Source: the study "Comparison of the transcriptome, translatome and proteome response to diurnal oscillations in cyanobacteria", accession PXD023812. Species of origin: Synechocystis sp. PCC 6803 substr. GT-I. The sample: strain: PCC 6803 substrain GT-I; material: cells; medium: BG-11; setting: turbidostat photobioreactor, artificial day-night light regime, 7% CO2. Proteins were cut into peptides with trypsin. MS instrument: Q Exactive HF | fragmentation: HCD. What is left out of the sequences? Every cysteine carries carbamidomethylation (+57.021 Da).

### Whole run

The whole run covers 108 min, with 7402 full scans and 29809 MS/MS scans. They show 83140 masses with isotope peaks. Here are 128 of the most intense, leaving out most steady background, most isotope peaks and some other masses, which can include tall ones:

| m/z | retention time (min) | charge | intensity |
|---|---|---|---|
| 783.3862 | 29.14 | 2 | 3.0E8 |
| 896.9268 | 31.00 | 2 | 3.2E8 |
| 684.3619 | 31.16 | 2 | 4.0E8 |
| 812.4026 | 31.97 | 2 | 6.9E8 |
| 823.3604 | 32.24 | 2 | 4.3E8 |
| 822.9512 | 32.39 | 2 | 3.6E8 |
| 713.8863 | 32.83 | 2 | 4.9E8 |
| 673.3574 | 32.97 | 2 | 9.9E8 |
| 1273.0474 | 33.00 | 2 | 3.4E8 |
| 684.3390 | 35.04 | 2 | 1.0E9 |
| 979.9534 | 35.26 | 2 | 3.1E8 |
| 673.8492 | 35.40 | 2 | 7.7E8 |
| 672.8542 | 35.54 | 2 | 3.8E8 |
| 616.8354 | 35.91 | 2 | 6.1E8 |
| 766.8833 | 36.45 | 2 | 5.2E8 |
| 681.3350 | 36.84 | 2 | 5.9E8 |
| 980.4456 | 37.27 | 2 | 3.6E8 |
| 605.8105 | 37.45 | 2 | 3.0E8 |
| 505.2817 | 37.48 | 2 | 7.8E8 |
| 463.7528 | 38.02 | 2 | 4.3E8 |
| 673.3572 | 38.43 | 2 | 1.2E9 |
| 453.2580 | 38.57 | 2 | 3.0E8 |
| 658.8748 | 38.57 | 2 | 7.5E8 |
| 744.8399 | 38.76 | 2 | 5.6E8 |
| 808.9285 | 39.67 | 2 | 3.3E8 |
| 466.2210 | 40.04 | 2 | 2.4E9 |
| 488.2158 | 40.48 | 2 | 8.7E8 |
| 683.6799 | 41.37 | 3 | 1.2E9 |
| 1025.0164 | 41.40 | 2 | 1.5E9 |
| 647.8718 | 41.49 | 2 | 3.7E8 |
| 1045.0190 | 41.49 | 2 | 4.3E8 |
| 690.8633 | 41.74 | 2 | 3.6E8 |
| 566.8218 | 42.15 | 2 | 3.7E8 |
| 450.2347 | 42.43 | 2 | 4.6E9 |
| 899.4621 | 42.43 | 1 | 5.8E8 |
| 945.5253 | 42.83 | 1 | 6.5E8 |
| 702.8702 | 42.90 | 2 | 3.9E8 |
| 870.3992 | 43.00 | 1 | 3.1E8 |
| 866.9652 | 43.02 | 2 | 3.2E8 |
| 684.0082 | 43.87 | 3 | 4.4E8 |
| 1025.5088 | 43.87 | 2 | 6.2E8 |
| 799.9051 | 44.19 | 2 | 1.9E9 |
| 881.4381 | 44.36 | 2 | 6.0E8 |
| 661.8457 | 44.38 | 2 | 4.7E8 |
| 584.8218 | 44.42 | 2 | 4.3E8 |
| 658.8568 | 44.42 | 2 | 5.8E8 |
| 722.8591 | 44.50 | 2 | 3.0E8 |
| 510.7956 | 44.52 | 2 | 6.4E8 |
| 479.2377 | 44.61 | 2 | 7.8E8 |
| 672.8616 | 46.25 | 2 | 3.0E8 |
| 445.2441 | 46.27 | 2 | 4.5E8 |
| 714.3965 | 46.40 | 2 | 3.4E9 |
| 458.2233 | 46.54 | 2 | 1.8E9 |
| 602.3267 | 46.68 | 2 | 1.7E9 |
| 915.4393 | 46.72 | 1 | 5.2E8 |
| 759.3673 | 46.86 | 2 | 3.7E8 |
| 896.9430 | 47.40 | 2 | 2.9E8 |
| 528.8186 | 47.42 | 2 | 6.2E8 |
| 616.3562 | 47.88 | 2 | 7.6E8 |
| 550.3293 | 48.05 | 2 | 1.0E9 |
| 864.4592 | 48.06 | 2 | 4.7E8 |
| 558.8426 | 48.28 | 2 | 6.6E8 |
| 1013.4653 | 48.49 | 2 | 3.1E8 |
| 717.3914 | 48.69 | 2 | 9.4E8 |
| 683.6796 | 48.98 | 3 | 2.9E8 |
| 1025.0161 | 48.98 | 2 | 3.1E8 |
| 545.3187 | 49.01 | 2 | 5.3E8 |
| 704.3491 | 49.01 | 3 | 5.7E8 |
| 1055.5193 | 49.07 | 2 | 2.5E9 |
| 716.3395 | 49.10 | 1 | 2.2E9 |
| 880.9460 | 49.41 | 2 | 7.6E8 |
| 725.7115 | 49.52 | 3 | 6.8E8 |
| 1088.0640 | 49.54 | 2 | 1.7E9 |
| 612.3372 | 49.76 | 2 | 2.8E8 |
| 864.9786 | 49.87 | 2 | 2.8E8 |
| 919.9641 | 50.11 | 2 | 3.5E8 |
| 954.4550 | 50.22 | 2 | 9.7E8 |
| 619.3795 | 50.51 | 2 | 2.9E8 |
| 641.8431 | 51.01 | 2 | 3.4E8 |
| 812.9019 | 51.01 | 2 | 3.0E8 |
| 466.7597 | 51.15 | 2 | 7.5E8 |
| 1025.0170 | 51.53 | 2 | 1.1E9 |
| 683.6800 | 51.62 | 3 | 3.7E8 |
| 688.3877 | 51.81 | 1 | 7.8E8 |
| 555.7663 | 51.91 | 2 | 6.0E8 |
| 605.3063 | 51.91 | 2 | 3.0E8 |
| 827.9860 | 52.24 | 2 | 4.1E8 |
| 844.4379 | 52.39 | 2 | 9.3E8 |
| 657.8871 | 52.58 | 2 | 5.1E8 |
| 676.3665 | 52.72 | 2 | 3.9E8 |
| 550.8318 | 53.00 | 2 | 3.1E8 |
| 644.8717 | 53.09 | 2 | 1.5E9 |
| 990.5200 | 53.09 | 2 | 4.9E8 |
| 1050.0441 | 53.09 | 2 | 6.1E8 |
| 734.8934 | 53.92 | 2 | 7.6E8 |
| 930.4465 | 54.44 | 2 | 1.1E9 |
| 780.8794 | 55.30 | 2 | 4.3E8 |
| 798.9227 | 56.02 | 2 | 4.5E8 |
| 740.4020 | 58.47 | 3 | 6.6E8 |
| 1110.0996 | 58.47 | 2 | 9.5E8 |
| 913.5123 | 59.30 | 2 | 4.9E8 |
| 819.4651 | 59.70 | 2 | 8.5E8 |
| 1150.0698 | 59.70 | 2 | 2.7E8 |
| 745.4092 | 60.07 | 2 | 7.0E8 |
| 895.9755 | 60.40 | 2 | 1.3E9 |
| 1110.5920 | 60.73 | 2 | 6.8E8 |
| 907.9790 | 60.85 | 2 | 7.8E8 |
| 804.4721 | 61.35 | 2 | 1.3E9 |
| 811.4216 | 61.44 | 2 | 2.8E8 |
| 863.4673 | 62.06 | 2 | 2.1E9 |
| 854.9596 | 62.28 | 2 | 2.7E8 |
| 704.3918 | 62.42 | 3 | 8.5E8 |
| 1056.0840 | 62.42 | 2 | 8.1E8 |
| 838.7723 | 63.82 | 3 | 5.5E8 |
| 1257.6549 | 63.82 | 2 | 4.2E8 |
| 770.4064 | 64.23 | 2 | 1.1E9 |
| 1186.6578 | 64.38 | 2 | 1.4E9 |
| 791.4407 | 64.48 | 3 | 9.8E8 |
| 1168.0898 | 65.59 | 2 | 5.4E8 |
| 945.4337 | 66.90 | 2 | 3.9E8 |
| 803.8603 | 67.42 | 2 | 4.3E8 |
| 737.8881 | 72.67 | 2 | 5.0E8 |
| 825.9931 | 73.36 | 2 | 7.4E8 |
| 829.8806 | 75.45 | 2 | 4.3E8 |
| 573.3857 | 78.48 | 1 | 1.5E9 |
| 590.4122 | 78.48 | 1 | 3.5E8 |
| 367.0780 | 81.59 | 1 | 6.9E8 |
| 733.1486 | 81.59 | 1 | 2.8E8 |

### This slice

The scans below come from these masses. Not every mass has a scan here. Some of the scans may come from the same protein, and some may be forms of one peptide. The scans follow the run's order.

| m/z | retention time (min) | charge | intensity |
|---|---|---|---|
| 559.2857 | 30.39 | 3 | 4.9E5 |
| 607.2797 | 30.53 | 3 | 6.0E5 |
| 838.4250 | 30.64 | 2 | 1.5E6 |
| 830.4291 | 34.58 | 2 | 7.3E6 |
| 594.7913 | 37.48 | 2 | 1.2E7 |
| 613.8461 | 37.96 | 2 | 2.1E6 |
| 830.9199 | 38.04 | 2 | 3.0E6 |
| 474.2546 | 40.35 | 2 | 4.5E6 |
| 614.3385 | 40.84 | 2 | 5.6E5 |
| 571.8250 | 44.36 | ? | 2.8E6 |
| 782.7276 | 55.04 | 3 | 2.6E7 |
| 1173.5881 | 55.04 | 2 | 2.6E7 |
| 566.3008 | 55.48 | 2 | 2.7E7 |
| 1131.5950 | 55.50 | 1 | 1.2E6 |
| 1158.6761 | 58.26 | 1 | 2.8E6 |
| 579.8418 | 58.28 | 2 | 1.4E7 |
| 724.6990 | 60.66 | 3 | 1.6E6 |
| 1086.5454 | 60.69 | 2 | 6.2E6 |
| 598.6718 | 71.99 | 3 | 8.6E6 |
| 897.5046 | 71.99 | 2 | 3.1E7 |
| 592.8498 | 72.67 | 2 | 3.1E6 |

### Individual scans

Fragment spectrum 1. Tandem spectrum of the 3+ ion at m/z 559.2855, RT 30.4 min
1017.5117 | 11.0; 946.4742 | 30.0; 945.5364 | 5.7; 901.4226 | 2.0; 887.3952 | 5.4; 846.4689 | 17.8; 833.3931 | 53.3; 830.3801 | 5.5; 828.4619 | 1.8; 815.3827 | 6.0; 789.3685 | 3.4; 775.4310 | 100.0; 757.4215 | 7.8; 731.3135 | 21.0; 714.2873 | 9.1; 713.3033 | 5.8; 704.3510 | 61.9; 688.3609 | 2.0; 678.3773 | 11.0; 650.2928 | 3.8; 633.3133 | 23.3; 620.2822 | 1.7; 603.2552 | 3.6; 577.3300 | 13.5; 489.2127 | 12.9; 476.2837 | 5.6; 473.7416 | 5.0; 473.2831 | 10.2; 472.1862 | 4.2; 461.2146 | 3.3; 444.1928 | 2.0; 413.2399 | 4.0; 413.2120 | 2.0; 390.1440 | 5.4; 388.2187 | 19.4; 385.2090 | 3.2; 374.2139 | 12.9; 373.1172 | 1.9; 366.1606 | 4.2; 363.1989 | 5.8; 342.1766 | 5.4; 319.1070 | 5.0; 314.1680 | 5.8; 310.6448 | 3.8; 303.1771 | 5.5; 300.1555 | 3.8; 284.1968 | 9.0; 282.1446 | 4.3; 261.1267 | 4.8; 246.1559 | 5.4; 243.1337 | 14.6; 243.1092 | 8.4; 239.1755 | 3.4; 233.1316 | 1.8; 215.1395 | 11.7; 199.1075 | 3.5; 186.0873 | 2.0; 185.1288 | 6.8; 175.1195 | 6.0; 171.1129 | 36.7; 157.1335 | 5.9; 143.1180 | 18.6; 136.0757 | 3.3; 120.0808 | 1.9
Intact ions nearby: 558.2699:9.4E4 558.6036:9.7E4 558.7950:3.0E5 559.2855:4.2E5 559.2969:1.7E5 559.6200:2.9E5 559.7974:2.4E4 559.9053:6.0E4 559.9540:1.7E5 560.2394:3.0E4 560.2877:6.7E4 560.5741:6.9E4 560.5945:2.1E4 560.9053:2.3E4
Putative peptide: GNM[+15.9949]AVGGQVAPTTITSR [very strong]
Explained peaks: 175.1195: y1, 363.1989: y3, 476.2837: y4, 577.3300: y5, 678.3773: y6, 775.4310: y7, 388.2187: y7++, 846.4689: y8, 945.5364: y9, 319.1070: b3, 390.1440: b4, 489.2127: b5, 603.2552: b7, 731.3135: b8, 830.3801: b9, 901.4226: b10, 757.4215: y7-H2O, 828.4619: y8-H2O, 373.1172: b4-NH3, 472.1862: b5-NH3, 713.3033: b8-H2O, 714.2873: b8-NH3, 461.2146: a5, 243.1092: int GGQ, 282.1446: int PTT-H2O, 300.1555: int PTT, 342.1766: int VGGQ
Likely co-fragmented peptide: VALEACVQAR (2+), giving 171.1129: b2, 246.1559: y2, 284.1968: b3, 374.2139: y3, 413.2399: b4, 473.2831: y4, 633.3133: y5, 704.3510: y6, 833.3931: y7, 946.4742: y8, 1017.5117: y9

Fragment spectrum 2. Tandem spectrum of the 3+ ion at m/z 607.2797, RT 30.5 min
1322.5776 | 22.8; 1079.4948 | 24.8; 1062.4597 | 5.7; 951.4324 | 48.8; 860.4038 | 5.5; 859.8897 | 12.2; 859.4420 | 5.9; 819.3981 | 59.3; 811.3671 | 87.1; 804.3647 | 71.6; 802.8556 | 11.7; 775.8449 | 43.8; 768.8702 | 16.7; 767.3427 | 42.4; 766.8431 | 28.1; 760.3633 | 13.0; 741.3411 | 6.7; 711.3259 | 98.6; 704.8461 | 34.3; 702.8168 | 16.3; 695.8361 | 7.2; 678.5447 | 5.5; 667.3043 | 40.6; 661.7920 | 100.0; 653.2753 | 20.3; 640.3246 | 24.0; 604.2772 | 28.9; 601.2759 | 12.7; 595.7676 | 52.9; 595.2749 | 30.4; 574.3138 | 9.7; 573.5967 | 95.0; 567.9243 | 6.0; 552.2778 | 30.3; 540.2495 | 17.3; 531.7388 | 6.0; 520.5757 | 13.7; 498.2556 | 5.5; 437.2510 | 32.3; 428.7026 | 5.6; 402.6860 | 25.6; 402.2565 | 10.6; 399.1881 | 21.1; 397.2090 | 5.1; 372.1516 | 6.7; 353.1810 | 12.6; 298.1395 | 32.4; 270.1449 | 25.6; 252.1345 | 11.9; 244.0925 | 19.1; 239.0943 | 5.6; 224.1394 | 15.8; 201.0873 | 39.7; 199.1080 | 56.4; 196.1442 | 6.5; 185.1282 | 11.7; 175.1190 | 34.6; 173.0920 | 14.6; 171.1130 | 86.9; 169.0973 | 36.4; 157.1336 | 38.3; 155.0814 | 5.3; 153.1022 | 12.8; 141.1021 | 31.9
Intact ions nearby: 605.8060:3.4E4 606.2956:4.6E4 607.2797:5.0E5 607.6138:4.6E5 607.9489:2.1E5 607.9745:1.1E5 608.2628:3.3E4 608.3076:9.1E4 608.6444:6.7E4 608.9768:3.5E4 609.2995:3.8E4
Putative peptide: TPAEVN[+0.9840]QQFHDDYVR [strong]
Explained peaks: 175.1190: y1, 437.2510: y3, 552.2778: y4, 667.3043: y5, 804.3647: y6, 402.6860: y6++, 951.4324: y7, 1079.4948: y8, 540.2495: y8++, 604.2772: y9++, 1322.5776: y10, 661.7920: y10++, 711.3259: y11++, 775.8449: y12++, 811.3671: y13++, 859.8897: y14++, 573.5967: y14+++, 199.1080: b2, 270.1449: b3, 399.1881: b4, 498.2556: b5, 741.3411: b7, 1062.4597: y8-NH3, 531.7388: y8-NH3++, 595.7676: y9-NH3++, 653.2753: y10-NH3++, 702.8168: y11-NH3++, 766.8431: y12-H2O++, 802.8556: y13-NH3++, 252.1345: b3-H2O, 595.2749: b6-H2O, 171.1130: a2, 601.2759: p-H2O+++, 141.1021: int PA-CO, 169.0973: int PA, 173.0920: int AE-CO, 201.0873: int AE, 244.0925: int N[+0.9840]Q, 298.1395: int PAE, 372.1516: int N[+0.9840]QQ, 397.2090: int PAEV, 767.3427: y12-H2O++ isotope

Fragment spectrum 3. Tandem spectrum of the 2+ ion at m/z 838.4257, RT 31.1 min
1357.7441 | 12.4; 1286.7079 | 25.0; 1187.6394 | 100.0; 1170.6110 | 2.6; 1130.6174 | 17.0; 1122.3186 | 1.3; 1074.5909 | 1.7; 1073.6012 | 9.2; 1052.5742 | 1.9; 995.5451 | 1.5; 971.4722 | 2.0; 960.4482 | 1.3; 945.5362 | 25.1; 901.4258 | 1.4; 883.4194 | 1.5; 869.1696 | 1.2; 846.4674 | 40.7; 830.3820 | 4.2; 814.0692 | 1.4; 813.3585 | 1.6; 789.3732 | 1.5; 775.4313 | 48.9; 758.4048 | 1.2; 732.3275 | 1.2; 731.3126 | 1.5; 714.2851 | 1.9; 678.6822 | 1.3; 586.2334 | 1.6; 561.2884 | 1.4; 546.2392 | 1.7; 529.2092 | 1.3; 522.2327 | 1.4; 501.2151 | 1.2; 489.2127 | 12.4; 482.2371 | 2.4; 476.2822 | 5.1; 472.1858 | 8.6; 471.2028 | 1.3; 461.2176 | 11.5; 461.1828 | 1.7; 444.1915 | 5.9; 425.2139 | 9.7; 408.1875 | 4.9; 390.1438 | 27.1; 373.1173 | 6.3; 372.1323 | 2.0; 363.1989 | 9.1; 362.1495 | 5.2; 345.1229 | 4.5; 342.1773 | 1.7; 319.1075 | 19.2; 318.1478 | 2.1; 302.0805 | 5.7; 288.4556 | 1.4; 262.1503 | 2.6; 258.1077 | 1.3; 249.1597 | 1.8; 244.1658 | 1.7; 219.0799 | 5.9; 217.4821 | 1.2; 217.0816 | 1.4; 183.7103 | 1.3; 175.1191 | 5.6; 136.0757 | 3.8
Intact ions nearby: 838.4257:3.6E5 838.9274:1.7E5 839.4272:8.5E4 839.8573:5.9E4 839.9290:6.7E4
The same neutral mass as scan 1, at another charge. The peaks in common include scan 1's b9, b10, y1, y3, y4, y7, y8 and y9.
Putative peptide: GNM[+15.9949]AVGGQVAPTTITSR [very strong]
Explained peaks: 175.1191: y1, 262.1503: y2, 363.1989: y3, 476.2822: y4, 775.4313: y7, 846.4674: y8, 945.5362: y9, 1073.6012: y10, 1130.6174: y11, 1187.6394: y12, 1286.7079: y13, 1357.7441: y14, 319.1075: b3, 390.1438: b4, 489.2127: b5, 546.2392: b6, 731.3126: b8, 830.3820: b9, 901.4258: b10, 758.4048: y7-NH3, 1170.6110: y12-NH3, 302.0805: b3-NH3, 372.1323: b4-H2O, 373.1173: b4-NH3, 425.2139: b5-CH4SO, 471.2028: b5-H2O, 472.1858: b5-NH3, 482.2371: b6-CH4SO, 529.2092: b6-NH3, 586.2334: b7-NH3, 714.2851: b8-NH3, 813.3585: b9-NH3, 362.1495: a4, 461.2176: a5, 219.0799: int M[+15.9949]A, 318.1478: int M[+15.9949]AV, 342.1773: int VGGQ

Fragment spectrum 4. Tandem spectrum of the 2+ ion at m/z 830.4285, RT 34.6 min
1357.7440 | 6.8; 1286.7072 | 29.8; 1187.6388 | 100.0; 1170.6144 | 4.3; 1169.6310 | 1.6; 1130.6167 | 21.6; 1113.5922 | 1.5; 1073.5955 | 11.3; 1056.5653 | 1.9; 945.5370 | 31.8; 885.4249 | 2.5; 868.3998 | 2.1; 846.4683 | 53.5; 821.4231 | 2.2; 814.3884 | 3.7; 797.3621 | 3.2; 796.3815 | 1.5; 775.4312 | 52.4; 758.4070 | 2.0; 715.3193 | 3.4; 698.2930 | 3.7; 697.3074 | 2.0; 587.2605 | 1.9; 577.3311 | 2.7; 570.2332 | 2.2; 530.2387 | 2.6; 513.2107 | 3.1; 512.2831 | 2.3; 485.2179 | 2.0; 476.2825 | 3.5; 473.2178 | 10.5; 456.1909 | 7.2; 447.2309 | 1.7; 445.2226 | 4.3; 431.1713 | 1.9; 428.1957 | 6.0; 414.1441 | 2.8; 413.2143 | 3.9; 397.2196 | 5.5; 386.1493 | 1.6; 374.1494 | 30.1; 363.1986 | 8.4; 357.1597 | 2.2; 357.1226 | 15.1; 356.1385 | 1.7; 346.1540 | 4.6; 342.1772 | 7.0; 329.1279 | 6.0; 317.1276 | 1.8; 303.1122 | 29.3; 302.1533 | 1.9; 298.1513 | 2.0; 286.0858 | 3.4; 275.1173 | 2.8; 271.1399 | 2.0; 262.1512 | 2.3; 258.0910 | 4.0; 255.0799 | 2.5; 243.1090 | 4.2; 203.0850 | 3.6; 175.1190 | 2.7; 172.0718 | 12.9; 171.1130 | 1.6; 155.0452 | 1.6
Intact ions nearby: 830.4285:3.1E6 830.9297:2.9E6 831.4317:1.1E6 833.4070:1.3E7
Relative to scan 1, the neutral mass is about 15.99 Da lighter. Recurring here: scan 1's y1, y3, y4, y5, y7, y8 and y9. Shifted by that mass: scan 1's b3 to 303.1122, b4 to 374.1494, b5 to 473.2178, b7 to 587.2605, b8 to 715.3193.
Putative peptide: GNMAVGGQVAPTTITSR [very strong]
Explained peaks: 175.1190: y1, 262.1512: y2, 363.1986: y3, 476.2825: y4, 577.3311: y5, 775.4312: y7, 846.4683: y8, 945.5370: y9, 1073.5955: y10, 1130.6167: y11, 1187.6388: y12, 1286.7072: y13, 1357.7440: y14, 172.0718: b2, 303.1122: b3, 374.1494: b4, 473.2178: b5, 530.2387: b6, 587.2605: b7, 715.3193: b8, 814.3884: b9, 885.4249: b10, 758.4070: y7-NH3, 1056.5653: y10-NH3, 1113.5922: y11-NH3, 1169.6310: y12-H2O, 1170.6144: y12-NH3, 155.0452: b2-NH3, 286.0858: b3-NH3, 356.1385: b4-H2O, 357.1226: b4-NH3, 456.1909: b5-NH3, 513.2107: b6-NH3, 570.2332: b7-NH3, 697.3074: b8-H2O, 698.2930: b8-NH3, 796.3815: b9-H2O, 797.3621: b9-NH3, 868.3998: b10-NH3, 275.1173: a3, 346.1540: a4, 445.2226: a5, 821.4231: p-H2O++, 171.1130: int AV, 203.0850: int MA, 243.1090: int GGQ, 302.1533: int MAV, 317.1276: int NMA, 342.1772: int VGGQ

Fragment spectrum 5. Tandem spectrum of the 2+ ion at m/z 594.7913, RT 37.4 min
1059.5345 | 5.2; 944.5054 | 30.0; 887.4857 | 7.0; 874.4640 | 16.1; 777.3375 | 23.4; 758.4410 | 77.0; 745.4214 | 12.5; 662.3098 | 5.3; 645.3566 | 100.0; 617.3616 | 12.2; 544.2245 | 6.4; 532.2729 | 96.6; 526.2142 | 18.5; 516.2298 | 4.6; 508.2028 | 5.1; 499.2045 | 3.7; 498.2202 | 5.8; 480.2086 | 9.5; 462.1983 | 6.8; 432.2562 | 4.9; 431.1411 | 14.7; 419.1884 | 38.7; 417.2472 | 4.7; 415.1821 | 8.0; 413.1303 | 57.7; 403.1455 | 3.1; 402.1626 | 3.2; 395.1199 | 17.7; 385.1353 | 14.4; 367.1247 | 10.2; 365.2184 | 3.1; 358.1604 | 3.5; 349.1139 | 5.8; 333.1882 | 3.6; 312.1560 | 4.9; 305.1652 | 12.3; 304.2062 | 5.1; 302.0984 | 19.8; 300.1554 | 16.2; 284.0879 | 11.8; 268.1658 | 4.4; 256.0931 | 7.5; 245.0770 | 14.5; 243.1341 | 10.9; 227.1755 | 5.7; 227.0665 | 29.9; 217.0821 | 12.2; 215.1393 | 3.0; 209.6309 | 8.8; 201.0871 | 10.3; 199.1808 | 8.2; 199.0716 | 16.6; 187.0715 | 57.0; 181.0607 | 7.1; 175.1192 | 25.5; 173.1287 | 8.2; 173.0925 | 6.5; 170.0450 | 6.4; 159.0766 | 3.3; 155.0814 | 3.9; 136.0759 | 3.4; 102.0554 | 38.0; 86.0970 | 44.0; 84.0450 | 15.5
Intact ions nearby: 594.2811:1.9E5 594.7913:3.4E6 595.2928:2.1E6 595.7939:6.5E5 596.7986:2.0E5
Putative peptide: EDGELIIDER [very strong]
Explained peaks: 175.1192: y1, 419.1884: y3, 532.2729: y4, 645.3566: y5, 758.4410: y6, 887.4857: y7, 944.5054: y8, 1059.5345: y9, 245.0770: b2, 302.0984: b3, 431.1411: b4, 544.2245: b5, 402.1626: y3-NH3, 227.0665: b2-H2O, 284.0879: b3-H2O, 413.1303: b4-H2O, 526.2142: b5-H2O, 102.0554: a1, 217.0821: a2, 403.1455: a4, 516.2298: a5, 159.0766: int GE-CO, 187.0715: int GE, 199.1808: int LI-CO, 215.1393: int EL-CO, 227.1755: int LI, 243.1341: int EL, 300.1554: int GEL, 358.1604: int IDE, 415.1821: int DGEL, 84.0450: imm E-H2O, 86.0970: imm L/I
Likely co-fragmented peptide: EAIEQSILER (2+), giving 201.0871: b2, 417.2472: y3, 617.3616: y5, 745.4214: y6, 874.4640: y7

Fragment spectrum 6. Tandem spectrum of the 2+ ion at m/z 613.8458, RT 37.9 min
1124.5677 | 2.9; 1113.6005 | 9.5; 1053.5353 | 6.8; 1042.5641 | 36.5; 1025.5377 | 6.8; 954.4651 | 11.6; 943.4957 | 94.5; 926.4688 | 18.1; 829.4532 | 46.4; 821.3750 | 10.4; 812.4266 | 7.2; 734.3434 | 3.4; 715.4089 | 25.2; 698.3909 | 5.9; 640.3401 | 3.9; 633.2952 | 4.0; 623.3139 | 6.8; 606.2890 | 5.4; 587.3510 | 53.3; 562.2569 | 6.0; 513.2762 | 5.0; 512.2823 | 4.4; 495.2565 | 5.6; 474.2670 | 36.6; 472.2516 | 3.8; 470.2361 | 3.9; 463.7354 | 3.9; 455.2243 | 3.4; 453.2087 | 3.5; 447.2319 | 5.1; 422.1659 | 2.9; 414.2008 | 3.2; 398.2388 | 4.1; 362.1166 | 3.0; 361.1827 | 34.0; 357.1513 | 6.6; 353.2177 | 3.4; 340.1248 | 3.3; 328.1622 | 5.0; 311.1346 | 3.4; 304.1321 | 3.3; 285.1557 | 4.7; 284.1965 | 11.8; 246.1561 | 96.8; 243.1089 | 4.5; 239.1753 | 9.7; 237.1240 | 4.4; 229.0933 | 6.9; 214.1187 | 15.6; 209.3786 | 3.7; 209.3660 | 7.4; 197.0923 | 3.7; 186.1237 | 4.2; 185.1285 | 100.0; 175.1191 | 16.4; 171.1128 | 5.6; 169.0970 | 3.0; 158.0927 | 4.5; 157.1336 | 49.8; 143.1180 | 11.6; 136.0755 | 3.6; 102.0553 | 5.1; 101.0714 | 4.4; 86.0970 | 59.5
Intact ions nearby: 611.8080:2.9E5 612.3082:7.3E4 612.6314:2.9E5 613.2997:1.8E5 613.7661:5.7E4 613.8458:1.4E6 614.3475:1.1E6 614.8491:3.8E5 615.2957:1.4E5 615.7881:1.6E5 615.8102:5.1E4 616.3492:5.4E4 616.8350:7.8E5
Putative peptide: LAVNNQLLDAR [very strong]
Explained peaks: 175.1191: y1, 246.1561: y2, 361.1827: y3, 474.2670: y4, 587.3510: y5, 715.4089: y6, 829.4532: y7, 943.4957: y8, 472.2516: y8++, 1042.5641: y9, 1113.6005: y10, 185.1285: b2, 284.1965: b3, 398.2388: b4, 512.2823: b5, 640.3401: b6, 158.0927: y1-NH3, 812.4266: y7-NH3, 926.4688: y8-NH3, 463.7354: y8-NH3++, 1025.5377: y9-NH3, 513.2762: y9-NH3++, 495.2565: b5-NH3, 623.3139: b6-NH3, 157.1336: a2, 143.1180: int AV-CO, 171.1128: int AV, 186.1237: int VN-CO, 214.1187: int VN, 229.0933: int NN, 243.1089: int NQ, 285.1557: int AVN, 328.1622: int VNN, 357.1513: int NNQ, 470.2361: int NNQL, 86.0970: imm L/I, 101.0714: imm Q

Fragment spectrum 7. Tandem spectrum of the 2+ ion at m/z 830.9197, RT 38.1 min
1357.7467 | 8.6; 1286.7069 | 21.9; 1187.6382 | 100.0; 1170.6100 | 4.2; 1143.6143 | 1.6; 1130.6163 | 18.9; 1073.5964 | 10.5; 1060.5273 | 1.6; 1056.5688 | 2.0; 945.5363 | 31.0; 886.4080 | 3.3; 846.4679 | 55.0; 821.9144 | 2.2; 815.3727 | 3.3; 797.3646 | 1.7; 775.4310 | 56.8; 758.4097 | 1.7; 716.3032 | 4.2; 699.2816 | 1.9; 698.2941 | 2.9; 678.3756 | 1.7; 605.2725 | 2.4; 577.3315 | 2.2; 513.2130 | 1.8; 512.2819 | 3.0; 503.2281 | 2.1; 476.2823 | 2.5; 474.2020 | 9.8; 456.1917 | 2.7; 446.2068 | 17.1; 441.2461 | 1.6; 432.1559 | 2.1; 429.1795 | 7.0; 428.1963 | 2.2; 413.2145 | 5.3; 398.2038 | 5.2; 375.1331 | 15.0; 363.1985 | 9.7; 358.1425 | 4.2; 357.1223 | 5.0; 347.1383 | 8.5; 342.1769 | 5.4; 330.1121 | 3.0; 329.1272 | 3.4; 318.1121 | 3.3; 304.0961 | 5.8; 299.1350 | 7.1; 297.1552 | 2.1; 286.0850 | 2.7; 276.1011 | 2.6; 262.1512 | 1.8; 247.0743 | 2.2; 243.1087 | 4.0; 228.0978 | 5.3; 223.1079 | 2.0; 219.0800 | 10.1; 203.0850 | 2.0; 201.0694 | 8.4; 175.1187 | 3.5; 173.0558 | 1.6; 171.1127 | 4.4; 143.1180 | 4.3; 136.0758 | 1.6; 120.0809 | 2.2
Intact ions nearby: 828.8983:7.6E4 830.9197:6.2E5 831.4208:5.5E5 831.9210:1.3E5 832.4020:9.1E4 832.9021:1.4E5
Relative to scan 4, the neutral mass is about 0.98 Da heavier. Recurring here: scan 4's y7, y8, y9, y10, y11, y12, y13 and y14. Shifted by that mass: scan 4's b2 to 173.0558, b3 to 304.0961, b4 to 375.1331, b5 to 474.2020, b8 to 716.3032.
Putative peptide: GN[+0.9840]MAVGGQVAPTTITSR [very strong]
Explained peaks: 175.1187: y1, 262.1512: y2, 363.1985: y3, 476.2823: y4, 577.3315: y5, 678.3756: y6, 775.4310: y7, 846.4679: y8, 945.5363: y9, 1073.5964: y10, 1130.6163: y11, 1187.6382: y12, 1286.7069: y13, 1357.7467: y14, 173.0558: b2, 304.0961: b3, 375.1331: b4, 474.2020: b5, 716.3032: b8, 815.3727: b9, 886.4080: b10, 758.4097: y7-NH3, 1056.5688: y10-NH3, 1170.6100: y12-NH3, 286.0850: b3-H2O, 357.1223: b4-H2O, 456.1917: b5-H2O, 513.2130: b6-H2O, 698.2941: b8-H2O, 699.2816: b8-NH3, 797.3646: b9-H2O, 276.1011: a3, 347.1383: a4, 446.2068: a5, 821.9144: p-H2O++, 143.1180: int AV-CO, 171.1127: int AV, 203.0850: int MA, 219.0800: int N[+0.9840]M-CO, 243.1087: int GGQ, 247.0743: int N[+0.9840]M, 318.1121: int N[+0.9840]MA, 342.1769: int VGGQ

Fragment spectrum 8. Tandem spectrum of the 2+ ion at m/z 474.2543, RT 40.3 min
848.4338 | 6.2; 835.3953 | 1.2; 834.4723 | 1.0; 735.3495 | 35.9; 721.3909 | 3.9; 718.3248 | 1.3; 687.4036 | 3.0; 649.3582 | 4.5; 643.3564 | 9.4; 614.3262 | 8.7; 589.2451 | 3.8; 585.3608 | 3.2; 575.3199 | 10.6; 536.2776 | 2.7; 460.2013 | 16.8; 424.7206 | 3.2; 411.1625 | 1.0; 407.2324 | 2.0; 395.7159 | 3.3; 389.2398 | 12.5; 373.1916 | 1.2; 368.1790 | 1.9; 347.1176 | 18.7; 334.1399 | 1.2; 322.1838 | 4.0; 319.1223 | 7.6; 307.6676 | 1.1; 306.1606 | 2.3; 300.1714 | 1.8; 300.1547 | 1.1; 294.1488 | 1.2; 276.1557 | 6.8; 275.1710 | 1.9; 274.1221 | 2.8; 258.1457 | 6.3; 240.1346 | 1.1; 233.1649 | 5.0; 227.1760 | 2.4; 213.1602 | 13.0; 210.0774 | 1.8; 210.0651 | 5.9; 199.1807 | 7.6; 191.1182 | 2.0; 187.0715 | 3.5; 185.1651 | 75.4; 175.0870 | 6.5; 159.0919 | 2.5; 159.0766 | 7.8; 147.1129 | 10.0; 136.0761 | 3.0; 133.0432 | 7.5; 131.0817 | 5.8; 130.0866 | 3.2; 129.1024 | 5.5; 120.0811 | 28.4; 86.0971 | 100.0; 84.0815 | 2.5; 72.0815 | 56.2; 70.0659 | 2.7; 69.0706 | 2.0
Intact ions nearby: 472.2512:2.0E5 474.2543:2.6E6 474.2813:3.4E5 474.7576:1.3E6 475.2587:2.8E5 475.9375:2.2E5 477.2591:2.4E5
Putative peptide: VICWLEK [very strong]
Explained peaks: 147.1129: y1, 276.1557: y2, 389.2398: y3, 575.3199: y4, 735.3495: y5, 368.1790: y5++, 848.4338: y6, 424.7206: y6++, 213.1602: b2, 373.1916: b3, 129.1024: y1-H2O, 130.0866: y1-NH3, 258.1457: y2-H2O, 718.3248: y5-NH3, 185.1651: a2, 274.1221: int IC, 300.1714: int WL, 319.1223: int CW-CO, 347.1176: int CW, 460.2013: int ICW, 589.2451: int CWLE, 72.0815: imm V, 84.0815: imm K-NH3, 86.0971: imm L/I, 133.0432: imm C(cam), 159.0919: imm W
Likely co-fragmented peptide: DAILELM[+15.9949]K (2+), giving 187.0715: b2, 294.1488: y2, 300.1547: b3, 407.2324: y3, 536.2776: y4, 649.3582: y5

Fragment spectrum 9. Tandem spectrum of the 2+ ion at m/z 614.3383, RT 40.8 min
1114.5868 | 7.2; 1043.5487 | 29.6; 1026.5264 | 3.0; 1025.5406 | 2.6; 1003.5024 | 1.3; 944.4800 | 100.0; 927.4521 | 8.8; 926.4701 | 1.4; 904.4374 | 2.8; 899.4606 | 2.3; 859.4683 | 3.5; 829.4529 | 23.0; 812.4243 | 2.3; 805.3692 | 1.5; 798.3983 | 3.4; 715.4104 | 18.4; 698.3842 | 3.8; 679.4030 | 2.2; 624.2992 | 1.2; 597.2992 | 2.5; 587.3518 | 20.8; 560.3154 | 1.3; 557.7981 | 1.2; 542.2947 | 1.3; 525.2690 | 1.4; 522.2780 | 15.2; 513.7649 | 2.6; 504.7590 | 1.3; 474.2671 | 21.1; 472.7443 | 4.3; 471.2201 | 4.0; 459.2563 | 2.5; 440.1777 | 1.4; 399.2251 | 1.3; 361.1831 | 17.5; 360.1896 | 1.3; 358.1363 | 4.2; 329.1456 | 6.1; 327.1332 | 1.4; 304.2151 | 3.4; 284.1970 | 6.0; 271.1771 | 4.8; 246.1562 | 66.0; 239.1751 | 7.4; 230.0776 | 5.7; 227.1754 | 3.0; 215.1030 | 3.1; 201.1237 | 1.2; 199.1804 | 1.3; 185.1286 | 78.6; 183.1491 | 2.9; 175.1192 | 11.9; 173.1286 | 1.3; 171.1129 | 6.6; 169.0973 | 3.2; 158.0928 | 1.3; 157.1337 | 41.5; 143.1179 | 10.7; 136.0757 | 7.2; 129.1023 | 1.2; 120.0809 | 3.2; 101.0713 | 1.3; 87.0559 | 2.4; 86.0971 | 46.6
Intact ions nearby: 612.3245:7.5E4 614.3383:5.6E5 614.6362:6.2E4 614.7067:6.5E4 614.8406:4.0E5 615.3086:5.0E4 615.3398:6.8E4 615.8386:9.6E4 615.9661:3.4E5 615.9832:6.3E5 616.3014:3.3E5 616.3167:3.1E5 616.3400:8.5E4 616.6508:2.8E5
Compared with scan 6, the neutral mass is about 0.98 Da heavier. Recurring here: scan 6's b3, y1, y2, y3, y4, y5, y6 and y7. Moved by the same mass, divided by the ion's charge: scan 6's b4 to 399.2251, y8 to 944.4800, y8++ to 472.7443, y9 to 1043.5487, y10 to 1114.5868.
Putative peptide: LAVN[+0.9840]NQLLDAR [very strong]
Explained peaks: 175.1192: y1, 246.1562: y2, 361.1831: y3, 474.2671: y4, 587.3518: y5, 715.4104: y6, 829.4529: y7, 944.4800: y8, 472.7443: y8++, 1043.5487: y9, 522.2780: y9++, 1114.5868: y10, 557.7981: y10++, 185.1286: b2, 284.1970: b3, 399.2251: b4, 158.0928: y1-NH3, 698.3842: y6-NH3, 812.4243: y7-NH3, 926.4701: y8-H2O, 927.4521: y8-NH3, 1025.5406: y9-H2O, 1026.5264: y9-NH3, 513.7649: y9-NH3++, 624.2992: b6-NH3, 157.1337: a2, 143.1179: int AV-CO, 171.1129: int AV, 199.1804: int LL-CO, 215.1030: int VN[+0.9840], 227.1754: int LL, 230.0776: int N[+0.9840]N, 329.1456: int VN[+0.9840]N, 358.1363: int N[+0.9840]NQ, 471.2201: int N[+0.9840]NQL, 86.0971: imm L/I, 87.0559: imm N, 101.0713: imm Q

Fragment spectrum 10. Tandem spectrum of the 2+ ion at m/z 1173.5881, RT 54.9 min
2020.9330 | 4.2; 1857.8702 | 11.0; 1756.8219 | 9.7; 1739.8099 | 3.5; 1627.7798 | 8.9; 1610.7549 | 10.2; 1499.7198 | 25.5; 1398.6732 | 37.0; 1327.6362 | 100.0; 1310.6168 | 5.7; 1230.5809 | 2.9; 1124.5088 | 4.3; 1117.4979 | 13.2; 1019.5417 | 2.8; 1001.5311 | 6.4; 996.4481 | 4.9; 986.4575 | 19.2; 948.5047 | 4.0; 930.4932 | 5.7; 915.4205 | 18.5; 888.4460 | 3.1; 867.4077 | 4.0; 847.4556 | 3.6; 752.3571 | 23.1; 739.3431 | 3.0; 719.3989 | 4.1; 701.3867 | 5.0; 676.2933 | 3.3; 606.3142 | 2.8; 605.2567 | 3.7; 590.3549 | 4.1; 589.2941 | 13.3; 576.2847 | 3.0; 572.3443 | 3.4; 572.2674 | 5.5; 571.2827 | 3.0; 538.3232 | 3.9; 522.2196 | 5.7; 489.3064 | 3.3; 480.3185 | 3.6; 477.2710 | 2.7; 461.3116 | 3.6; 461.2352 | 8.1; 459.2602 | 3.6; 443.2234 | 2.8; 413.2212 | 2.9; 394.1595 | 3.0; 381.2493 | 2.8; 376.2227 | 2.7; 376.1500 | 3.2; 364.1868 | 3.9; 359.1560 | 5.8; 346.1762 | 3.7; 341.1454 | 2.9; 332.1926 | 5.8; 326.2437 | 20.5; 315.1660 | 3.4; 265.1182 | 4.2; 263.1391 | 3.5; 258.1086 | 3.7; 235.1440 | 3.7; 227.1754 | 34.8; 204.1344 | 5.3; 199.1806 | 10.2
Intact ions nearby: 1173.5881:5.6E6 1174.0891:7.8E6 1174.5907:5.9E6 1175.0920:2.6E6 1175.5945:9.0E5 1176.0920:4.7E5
Putative peptide: LLVYTEQTAPLMAYYQEQGK [very strong]
Explained peaks: 204.1344: y2, 332.1926: y3, 461.2352: y4, 589.2941: y5, 752.3571: y6, 915.4205: y7, 986.4575: y8, 1117.4979: y9, 1230.5809: y10, 1327.6362: y11, 1398.6732: y12, 1499.7198: y13, 1627.7798: y14, 1756.8219: y15, 1857.8702: y16, 2020.9330: y17, 227.1754: b2, 326.2437: b3, 489.3064: b4, 590.3549: b5, 719.3989: b6, 847.4556: b7, 948.5047: b8, 1019.5417: b9, 315.1660: y3-NH3, 443.2234: y4-H2O, 571.2827: y5-H2O, 572.2674: y5-NH3, 1310.6168: y11-NH3, 1610.7549: y14-NH3, 1739.8099: y15-NH3, 572.3443: b5-H2O, 701.3867: b6-H2O, 930.4932: b8-H2O, 1001.5311: b9-H2O, 199.1806: a2, 461.3116: a4, 235.1440: int VY-CO, 258.1086: int EQ, 263.1391: int VY, 265.1182: int YT, 341.1454: int TEQ-H2O, 346.1762: int VYT-H2O, 359.1560: int TEQ, 364.1868: int VYT, 376.1500: int YTE-H2O, 376.2227: int LVY, 394.1595: int YTE, 413.2212: int APLM, 477.2710: int LVYT, 522.2196: int YTEQ, 576.2847: int PLMAY, 739.3431: int PLMAYY

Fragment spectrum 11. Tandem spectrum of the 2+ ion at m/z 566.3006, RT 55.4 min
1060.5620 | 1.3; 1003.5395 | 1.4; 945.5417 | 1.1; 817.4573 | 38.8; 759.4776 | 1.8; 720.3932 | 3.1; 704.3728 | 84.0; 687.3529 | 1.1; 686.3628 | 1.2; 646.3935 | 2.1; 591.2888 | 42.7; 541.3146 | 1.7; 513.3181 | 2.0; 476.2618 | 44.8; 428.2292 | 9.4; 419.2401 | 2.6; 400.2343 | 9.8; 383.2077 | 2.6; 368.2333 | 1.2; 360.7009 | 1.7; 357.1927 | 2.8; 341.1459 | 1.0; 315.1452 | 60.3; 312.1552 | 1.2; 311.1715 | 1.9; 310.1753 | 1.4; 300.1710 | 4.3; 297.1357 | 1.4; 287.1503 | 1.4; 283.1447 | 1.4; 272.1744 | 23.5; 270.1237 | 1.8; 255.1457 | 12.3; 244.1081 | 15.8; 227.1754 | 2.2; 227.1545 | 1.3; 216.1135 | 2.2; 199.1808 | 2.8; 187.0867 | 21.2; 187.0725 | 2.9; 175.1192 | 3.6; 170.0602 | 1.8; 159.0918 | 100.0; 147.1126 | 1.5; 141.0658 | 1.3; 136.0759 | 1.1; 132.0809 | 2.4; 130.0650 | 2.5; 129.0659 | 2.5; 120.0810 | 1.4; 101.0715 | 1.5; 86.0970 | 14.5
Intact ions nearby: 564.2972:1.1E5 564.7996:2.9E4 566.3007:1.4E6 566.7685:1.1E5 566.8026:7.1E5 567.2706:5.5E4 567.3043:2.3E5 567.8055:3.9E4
Putative peptide: AGWILDGFPR [very strong]
Explained peaks: 175.1192: y1, 272.1744: y2, 419.2401: y3, 476.2618: y4, 591.2888: y5, 704.3728: y6, 817.4573: y7, 1003.5395: y8, 1060.5620: y9, 129.0659: b2, 315.1452: b3, 428.2292: b4, 541.3146: b5, 255.1457: y2-NH3, 686.3628: y6-H2O, 687.3529: y6-NH3, 297.1357: b3-H2O, 101.0715: a2, 287.1503: a3, 400.2343: a4, 513.3181: a5, 199.1808: int IL-CO, 216.1135: int GW-CO, 227.1754: int IL, 244.1081: int GW, 300.1710: int WI, 357.1927: int GWI, 86.0970: imm L/I, 120.0810: imm F, 159.0918: imm W

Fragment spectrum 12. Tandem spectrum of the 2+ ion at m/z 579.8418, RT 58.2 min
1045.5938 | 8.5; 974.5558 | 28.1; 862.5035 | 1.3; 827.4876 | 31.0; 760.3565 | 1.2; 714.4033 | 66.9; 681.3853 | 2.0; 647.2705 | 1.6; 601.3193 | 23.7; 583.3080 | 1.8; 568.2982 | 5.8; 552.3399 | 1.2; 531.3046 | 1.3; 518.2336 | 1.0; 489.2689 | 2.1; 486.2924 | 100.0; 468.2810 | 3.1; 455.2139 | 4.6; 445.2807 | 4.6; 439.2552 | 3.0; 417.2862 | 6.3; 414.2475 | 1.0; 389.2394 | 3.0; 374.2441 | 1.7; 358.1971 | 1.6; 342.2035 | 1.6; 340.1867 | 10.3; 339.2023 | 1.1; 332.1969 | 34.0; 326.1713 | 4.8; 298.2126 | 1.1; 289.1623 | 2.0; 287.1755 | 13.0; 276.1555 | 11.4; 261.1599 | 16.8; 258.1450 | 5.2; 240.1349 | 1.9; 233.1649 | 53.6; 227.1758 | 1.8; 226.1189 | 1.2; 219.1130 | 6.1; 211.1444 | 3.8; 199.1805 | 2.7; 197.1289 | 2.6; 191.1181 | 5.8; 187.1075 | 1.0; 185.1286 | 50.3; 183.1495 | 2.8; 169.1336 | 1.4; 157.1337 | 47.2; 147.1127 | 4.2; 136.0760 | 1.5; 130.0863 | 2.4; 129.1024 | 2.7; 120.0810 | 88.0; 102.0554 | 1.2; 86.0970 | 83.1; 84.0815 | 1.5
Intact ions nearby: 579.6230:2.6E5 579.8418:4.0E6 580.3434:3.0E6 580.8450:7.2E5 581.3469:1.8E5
Putative peptide: LAFIIDPLEK [very strong]
Explained peaks: 147.1127: y1, 276.1555: y2, 389.2394: y3, 486.2924: y4, 601.3193: y5, 714.4033: y6, 827.4876: y7, 414.2475: y7++, 974.5558: y8, 1045.5938: y9, 185.1286: b2, 332.1969: b3, 445.2807: b4, 129.1024: y1-H2O, 130.0863: y1-NH3, 258.1450: y2-H2O, 468.2810: y4-H2O, 583.3080: y5-H2O, 157.1337: a2, 417.2862: a4, 183.1495: int PL-CO, 191.1181: int AF-CO, 199.1805: int II-CO, 211.1444: int PL, 219.1130: int AF, 227.1758: int II, 233.1649: int FI-CO, 261.1599: int FI, 326.1713: int IDP, 340.1867: int PLE, 342.2035: int IID, 374.2441: int FII, 439.2552: int IIDP, 455.2139: int DPLE, 489.2689: int FIID, 84.0815: imm K-NH3, 86.0970: imm L/I, 102.0554: imm E, 120.0810: imm F

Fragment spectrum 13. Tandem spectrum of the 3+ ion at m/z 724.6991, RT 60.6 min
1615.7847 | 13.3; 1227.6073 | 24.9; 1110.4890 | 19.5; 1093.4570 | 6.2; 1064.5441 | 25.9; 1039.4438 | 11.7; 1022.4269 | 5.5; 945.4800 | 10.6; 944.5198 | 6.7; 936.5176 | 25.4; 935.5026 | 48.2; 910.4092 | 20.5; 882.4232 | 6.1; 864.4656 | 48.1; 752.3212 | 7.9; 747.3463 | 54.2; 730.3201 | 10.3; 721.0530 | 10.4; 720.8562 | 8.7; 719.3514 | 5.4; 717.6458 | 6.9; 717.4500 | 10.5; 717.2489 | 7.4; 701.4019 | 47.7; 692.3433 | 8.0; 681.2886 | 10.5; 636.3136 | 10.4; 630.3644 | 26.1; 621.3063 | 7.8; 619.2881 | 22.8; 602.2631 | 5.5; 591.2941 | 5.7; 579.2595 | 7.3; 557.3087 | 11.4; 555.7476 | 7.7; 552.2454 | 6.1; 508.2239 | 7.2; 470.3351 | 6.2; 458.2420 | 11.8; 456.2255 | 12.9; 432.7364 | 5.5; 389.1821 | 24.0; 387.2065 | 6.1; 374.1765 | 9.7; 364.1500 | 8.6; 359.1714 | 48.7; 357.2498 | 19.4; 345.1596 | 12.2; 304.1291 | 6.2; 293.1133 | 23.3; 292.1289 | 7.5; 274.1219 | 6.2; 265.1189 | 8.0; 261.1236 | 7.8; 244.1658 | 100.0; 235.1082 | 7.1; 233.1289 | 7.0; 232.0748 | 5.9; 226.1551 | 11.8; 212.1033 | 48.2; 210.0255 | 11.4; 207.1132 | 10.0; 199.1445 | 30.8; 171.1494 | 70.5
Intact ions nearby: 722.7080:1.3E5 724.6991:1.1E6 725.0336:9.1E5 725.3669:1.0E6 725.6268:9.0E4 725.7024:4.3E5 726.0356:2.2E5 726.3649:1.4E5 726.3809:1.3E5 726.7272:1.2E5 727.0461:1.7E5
Putative peptide: VVPNFPYQYEAYACLLPK [very strong]
Explained peaks: 244.1658: y2, 357.2498: y3, 470.3351: y4, 630.3644: y5, 701.4019: y6, 864.4656: y7, 432.7364: y7++, 935.5026: y8, 1064.5441: y9, 1227.6073: y10, 1615.7847: y13, 199.1445: b2, 557.3087: b5, 945.4800: b8, 226.1551: y2-H2O, 171.1494: a2, 207.1132: int AY-CO, 212.1033: int PN, 232.0748: int AC, 233.1289: int PY-CO, 235.1082: int AY, 261.1236: int PY, 265.1189: int YE-CO, 274.1219: int CL, 292.1289: int YQ, 293.1133: int YE, 345.1596: int ACL, 359.1714: int PNF, 364.1500: int YEA, 387.2065: int CLL, 389.1821: int PYQ, 456.2255: int PNFP, 458.2420: int VPNF, 508.2239: int YACL, 552.2454: int PYQY, 619.2881: int PNFPY, 681.2886: int PYQYE, 747.3463: int PNFPYQ, 752.3212: int PYQYEA

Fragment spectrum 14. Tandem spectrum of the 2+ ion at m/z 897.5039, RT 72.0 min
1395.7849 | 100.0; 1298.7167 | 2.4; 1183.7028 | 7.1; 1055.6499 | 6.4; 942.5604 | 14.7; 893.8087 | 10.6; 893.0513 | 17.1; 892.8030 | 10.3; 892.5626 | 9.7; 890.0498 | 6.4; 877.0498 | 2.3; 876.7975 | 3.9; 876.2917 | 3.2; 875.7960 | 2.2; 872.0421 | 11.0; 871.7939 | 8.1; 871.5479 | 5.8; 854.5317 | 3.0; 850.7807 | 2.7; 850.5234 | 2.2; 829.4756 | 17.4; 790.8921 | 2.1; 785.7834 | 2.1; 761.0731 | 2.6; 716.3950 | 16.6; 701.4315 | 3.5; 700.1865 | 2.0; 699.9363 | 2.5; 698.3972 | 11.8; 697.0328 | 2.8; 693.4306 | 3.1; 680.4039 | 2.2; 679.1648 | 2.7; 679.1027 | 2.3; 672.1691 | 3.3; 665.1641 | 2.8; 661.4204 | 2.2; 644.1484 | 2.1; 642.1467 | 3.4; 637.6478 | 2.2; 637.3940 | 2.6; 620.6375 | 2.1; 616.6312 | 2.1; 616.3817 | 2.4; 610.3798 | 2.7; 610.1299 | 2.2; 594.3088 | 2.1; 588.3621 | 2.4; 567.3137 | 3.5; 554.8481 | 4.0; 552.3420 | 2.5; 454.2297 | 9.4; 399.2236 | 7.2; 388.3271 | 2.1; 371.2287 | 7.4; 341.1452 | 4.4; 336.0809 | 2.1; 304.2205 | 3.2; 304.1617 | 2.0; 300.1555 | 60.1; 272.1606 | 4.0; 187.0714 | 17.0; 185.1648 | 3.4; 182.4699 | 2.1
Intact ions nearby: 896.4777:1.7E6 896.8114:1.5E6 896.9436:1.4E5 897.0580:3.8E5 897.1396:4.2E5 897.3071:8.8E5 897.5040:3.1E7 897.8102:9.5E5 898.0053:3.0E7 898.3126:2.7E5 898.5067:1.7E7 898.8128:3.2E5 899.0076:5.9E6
Putative peptide: GELVPDQLILGLIEER [very strong]
Explained peaks: 304.1617: y2, 716.3950: y6, 829.4756: y7, 942.5604: y8, 1055.6499: y9, 1183.7028: y10, 1395.7849: y12, 698.3972: y12++, 187.0714: b2, 300.1555: b3, 399.2236: b4, 272.1606: a3, 371.2287: a4, 341.1452: int PDQ, 454.2297: int PDQL, 567.3137: int PDQLI

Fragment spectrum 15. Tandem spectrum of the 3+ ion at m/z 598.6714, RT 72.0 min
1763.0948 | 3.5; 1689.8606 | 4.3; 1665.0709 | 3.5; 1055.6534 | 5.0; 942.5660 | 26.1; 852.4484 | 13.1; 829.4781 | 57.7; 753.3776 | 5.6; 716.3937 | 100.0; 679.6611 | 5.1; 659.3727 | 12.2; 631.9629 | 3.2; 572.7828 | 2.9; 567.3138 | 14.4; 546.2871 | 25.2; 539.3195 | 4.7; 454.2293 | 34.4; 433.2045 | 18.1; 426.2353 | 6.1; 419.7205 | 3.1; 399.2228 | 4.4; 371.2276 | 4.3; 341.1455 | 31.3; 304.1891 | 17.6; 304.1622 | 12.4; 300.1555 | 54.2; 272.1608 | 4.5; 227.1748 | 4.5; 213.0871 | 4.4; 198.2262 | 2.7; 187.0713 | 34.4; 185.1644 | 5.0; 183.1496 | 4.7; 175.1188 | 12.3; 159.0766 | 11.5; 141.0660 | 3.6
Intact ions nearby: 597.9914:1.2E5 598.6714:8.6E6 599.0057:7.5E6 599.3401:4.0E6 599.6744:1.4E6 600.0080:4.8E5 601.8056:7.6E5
The same neutral mass as scan 14, at another charge and at about the same time. Recurring here: that scan's b2, b3, b4, y2, y6, y7, y8 and y9.
Putative peptide: GELVPDQLILGLIEER [very strong]
Explained peaks: 175.1188: y1, 304.1622: y2, 433.2045: y3, 546.2871: y4, 659.3727: y5, 716.3937: y6, 829.4781: y7, 942.5660: y8, 1055.6534: y9, 187.0713: b2, 300.1555: b3, 399.2228: b4, 852.4484: b8, 159.0766: a2, 272.1608: a3, 371.2276: a4, 213.0871: int PD, 227.1748: int LI, 341.1455: int PDQ, 454.2293: int PDQL, 567.3138: int PDQLI

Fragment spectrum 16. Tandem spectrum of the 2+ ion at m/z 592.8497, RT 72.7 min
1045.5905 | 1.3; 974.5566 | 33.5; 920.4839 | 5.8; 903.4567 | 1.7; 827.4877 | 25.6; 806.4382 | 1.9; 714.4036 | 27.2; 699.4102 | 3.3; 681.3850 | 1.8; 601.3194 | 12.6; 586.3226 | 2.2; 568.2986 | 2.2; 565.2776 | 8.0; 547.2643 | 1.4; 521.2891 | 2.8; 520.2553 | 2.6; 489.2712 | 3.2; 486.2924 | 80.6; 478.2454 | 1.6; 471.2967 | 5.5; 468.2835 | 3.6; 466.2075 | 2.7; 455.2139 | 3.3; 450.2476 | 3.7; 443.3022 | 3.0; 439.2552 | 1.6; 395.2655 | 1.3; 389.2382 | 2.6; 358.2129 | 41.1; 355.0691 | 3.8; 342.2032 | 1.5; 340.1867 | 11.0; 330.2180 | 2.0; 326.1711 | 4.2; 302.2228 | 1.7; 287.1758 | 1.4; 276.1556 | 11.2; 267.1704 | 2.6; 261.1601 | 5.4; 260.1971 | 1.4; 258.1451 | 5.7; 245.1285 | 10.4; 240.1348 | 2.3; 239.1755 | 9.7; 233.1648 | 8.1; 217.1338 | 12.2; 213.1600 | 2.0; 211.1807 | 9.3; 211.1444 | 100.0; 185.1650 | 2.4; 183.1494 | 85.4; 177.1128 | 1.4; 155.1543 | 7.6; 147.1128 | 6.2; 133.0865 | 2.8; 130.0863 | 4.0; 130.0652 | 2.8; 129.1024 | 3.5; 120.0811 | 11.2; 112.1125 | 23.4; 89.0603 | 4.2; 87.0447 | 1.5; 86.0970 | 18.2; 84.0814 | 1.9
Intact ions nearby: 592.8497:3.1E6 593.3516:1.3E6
Compared with scan 12, this peptide measures about 26.02 Da heavier. Recurring here: that scan's y2, y3, y4, y5, y6, y7, y8 and y9. Shifted by that mass: that scan's b2 to 211.1444, b3 to 358.2129, b4 to 471.2967.
Putative peptide: [+26.0157]-LAFIIDPLEK [strong]
Explained peaks: 147.1128: y1, 276.1556: y2, 389.2382: y3, 486.2924: y4, 601.3194: y5, 714.4036: y6, 827.4877: y7, 974.5566: y8, 1045.5905: y9, 211.1444: b2, 358.2129: b3, 471.2967: b4, 699.4102: b6, 129.1024: y1-H2O, 130.0863: y1-NH3, 258.1451: y2-H2O, 468.2835: y4-H2O, 112.1125: a1, 183.1494: a2, 330.2180: a3, 443.3022: a4, 233.1648: int FI-CO, 261.1601: int FI, 326.1711: int IDP, 340.1867: int PLE, 342.2032: int IID, 439.2552: int IIDP, 455.2139: int DPLE, 489.2712: int FIID, 84.0814: imm K-NH3, 86.0970: imm L/I, 120.0811: imm F

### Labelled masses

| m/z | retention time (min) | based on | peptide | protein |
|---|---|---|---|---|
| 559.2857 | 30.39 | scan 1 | GNM[+15.9949]AVGGQVAPTTITSR | gshB |
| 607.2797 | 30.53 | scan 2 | TPAEVN[+0.9840]QQFHDDYVR | phosphoglycerate mutase (2,3-diphosphoglycerate-dependent) (Q55734) |
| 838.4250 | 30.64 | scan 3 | GNM[+15.9949]AVGGQVAPTTITSR | gshB |
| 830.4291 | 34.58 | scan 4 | GNMAVGGQVAPTTITSR | gshB |
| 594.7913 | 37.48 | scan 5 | EDGELIIDER | arsI1 (or a close relative) |
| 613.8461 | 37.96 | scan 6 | LAVNNQLLDAR | minC |
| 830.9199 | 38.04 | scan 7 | GN[+0.9840]MAVGGQVAPTTITSR | gshB |
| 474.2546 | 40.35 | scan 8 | VICWLEK | gshB |
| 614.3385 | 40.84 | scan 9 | LAVN[+0.9840]NQLLDAR | minC |
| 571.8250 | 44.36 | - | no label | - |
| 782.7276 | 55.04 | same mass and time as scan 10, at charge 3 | LLVYTEQTAPLMAYYQEQGK | adk1 |
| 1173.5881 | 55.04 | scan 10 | LLVYTEQTAPLMAYYQEQGK | adk1 |
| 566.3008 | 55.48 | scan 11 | AGWILDGFPR | adk1 |
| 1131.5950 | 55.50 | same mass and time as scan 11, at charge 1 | AGWILDGFPR | adk1 |
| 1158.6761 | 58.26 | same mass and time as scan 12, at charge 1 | LAFIIDPLEK | gshB |
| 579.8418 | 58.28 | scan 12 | LAFIIDPLEK | gshB |
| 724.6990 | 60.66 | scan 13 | VVPNFPYQYEAYACLLPK | Sll0224 protein (P72707) |
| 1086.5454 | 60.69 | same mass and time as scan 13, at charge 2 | VVPNFPYQYEAYACLLPK | Sll0224 protein (P72707) |
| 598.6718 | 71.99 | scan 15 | GELVPDQLILGLIEER | adk1 |
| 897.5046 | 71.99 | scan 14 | GELVPDQLILGLIEER | adk1 |
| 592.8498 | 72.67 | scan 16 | [+26.0157]-LAFIIDPLEK | gshB |

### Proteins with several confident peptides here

- Scans 1, 3, 4, 7, 8, 12 and 16: 3 peptides of Glutathione synthetase (gshB, P73493). These scans cover residues 3-12, 241-257 and 312-318 of its 320 residues.
- Scans 10, 11, 14 and 15: 3 peptides of Adenylate kinase 1 (adk1, P73302). These scans cover residues 60-75, 83-92 and 145-164 of its 187 residues.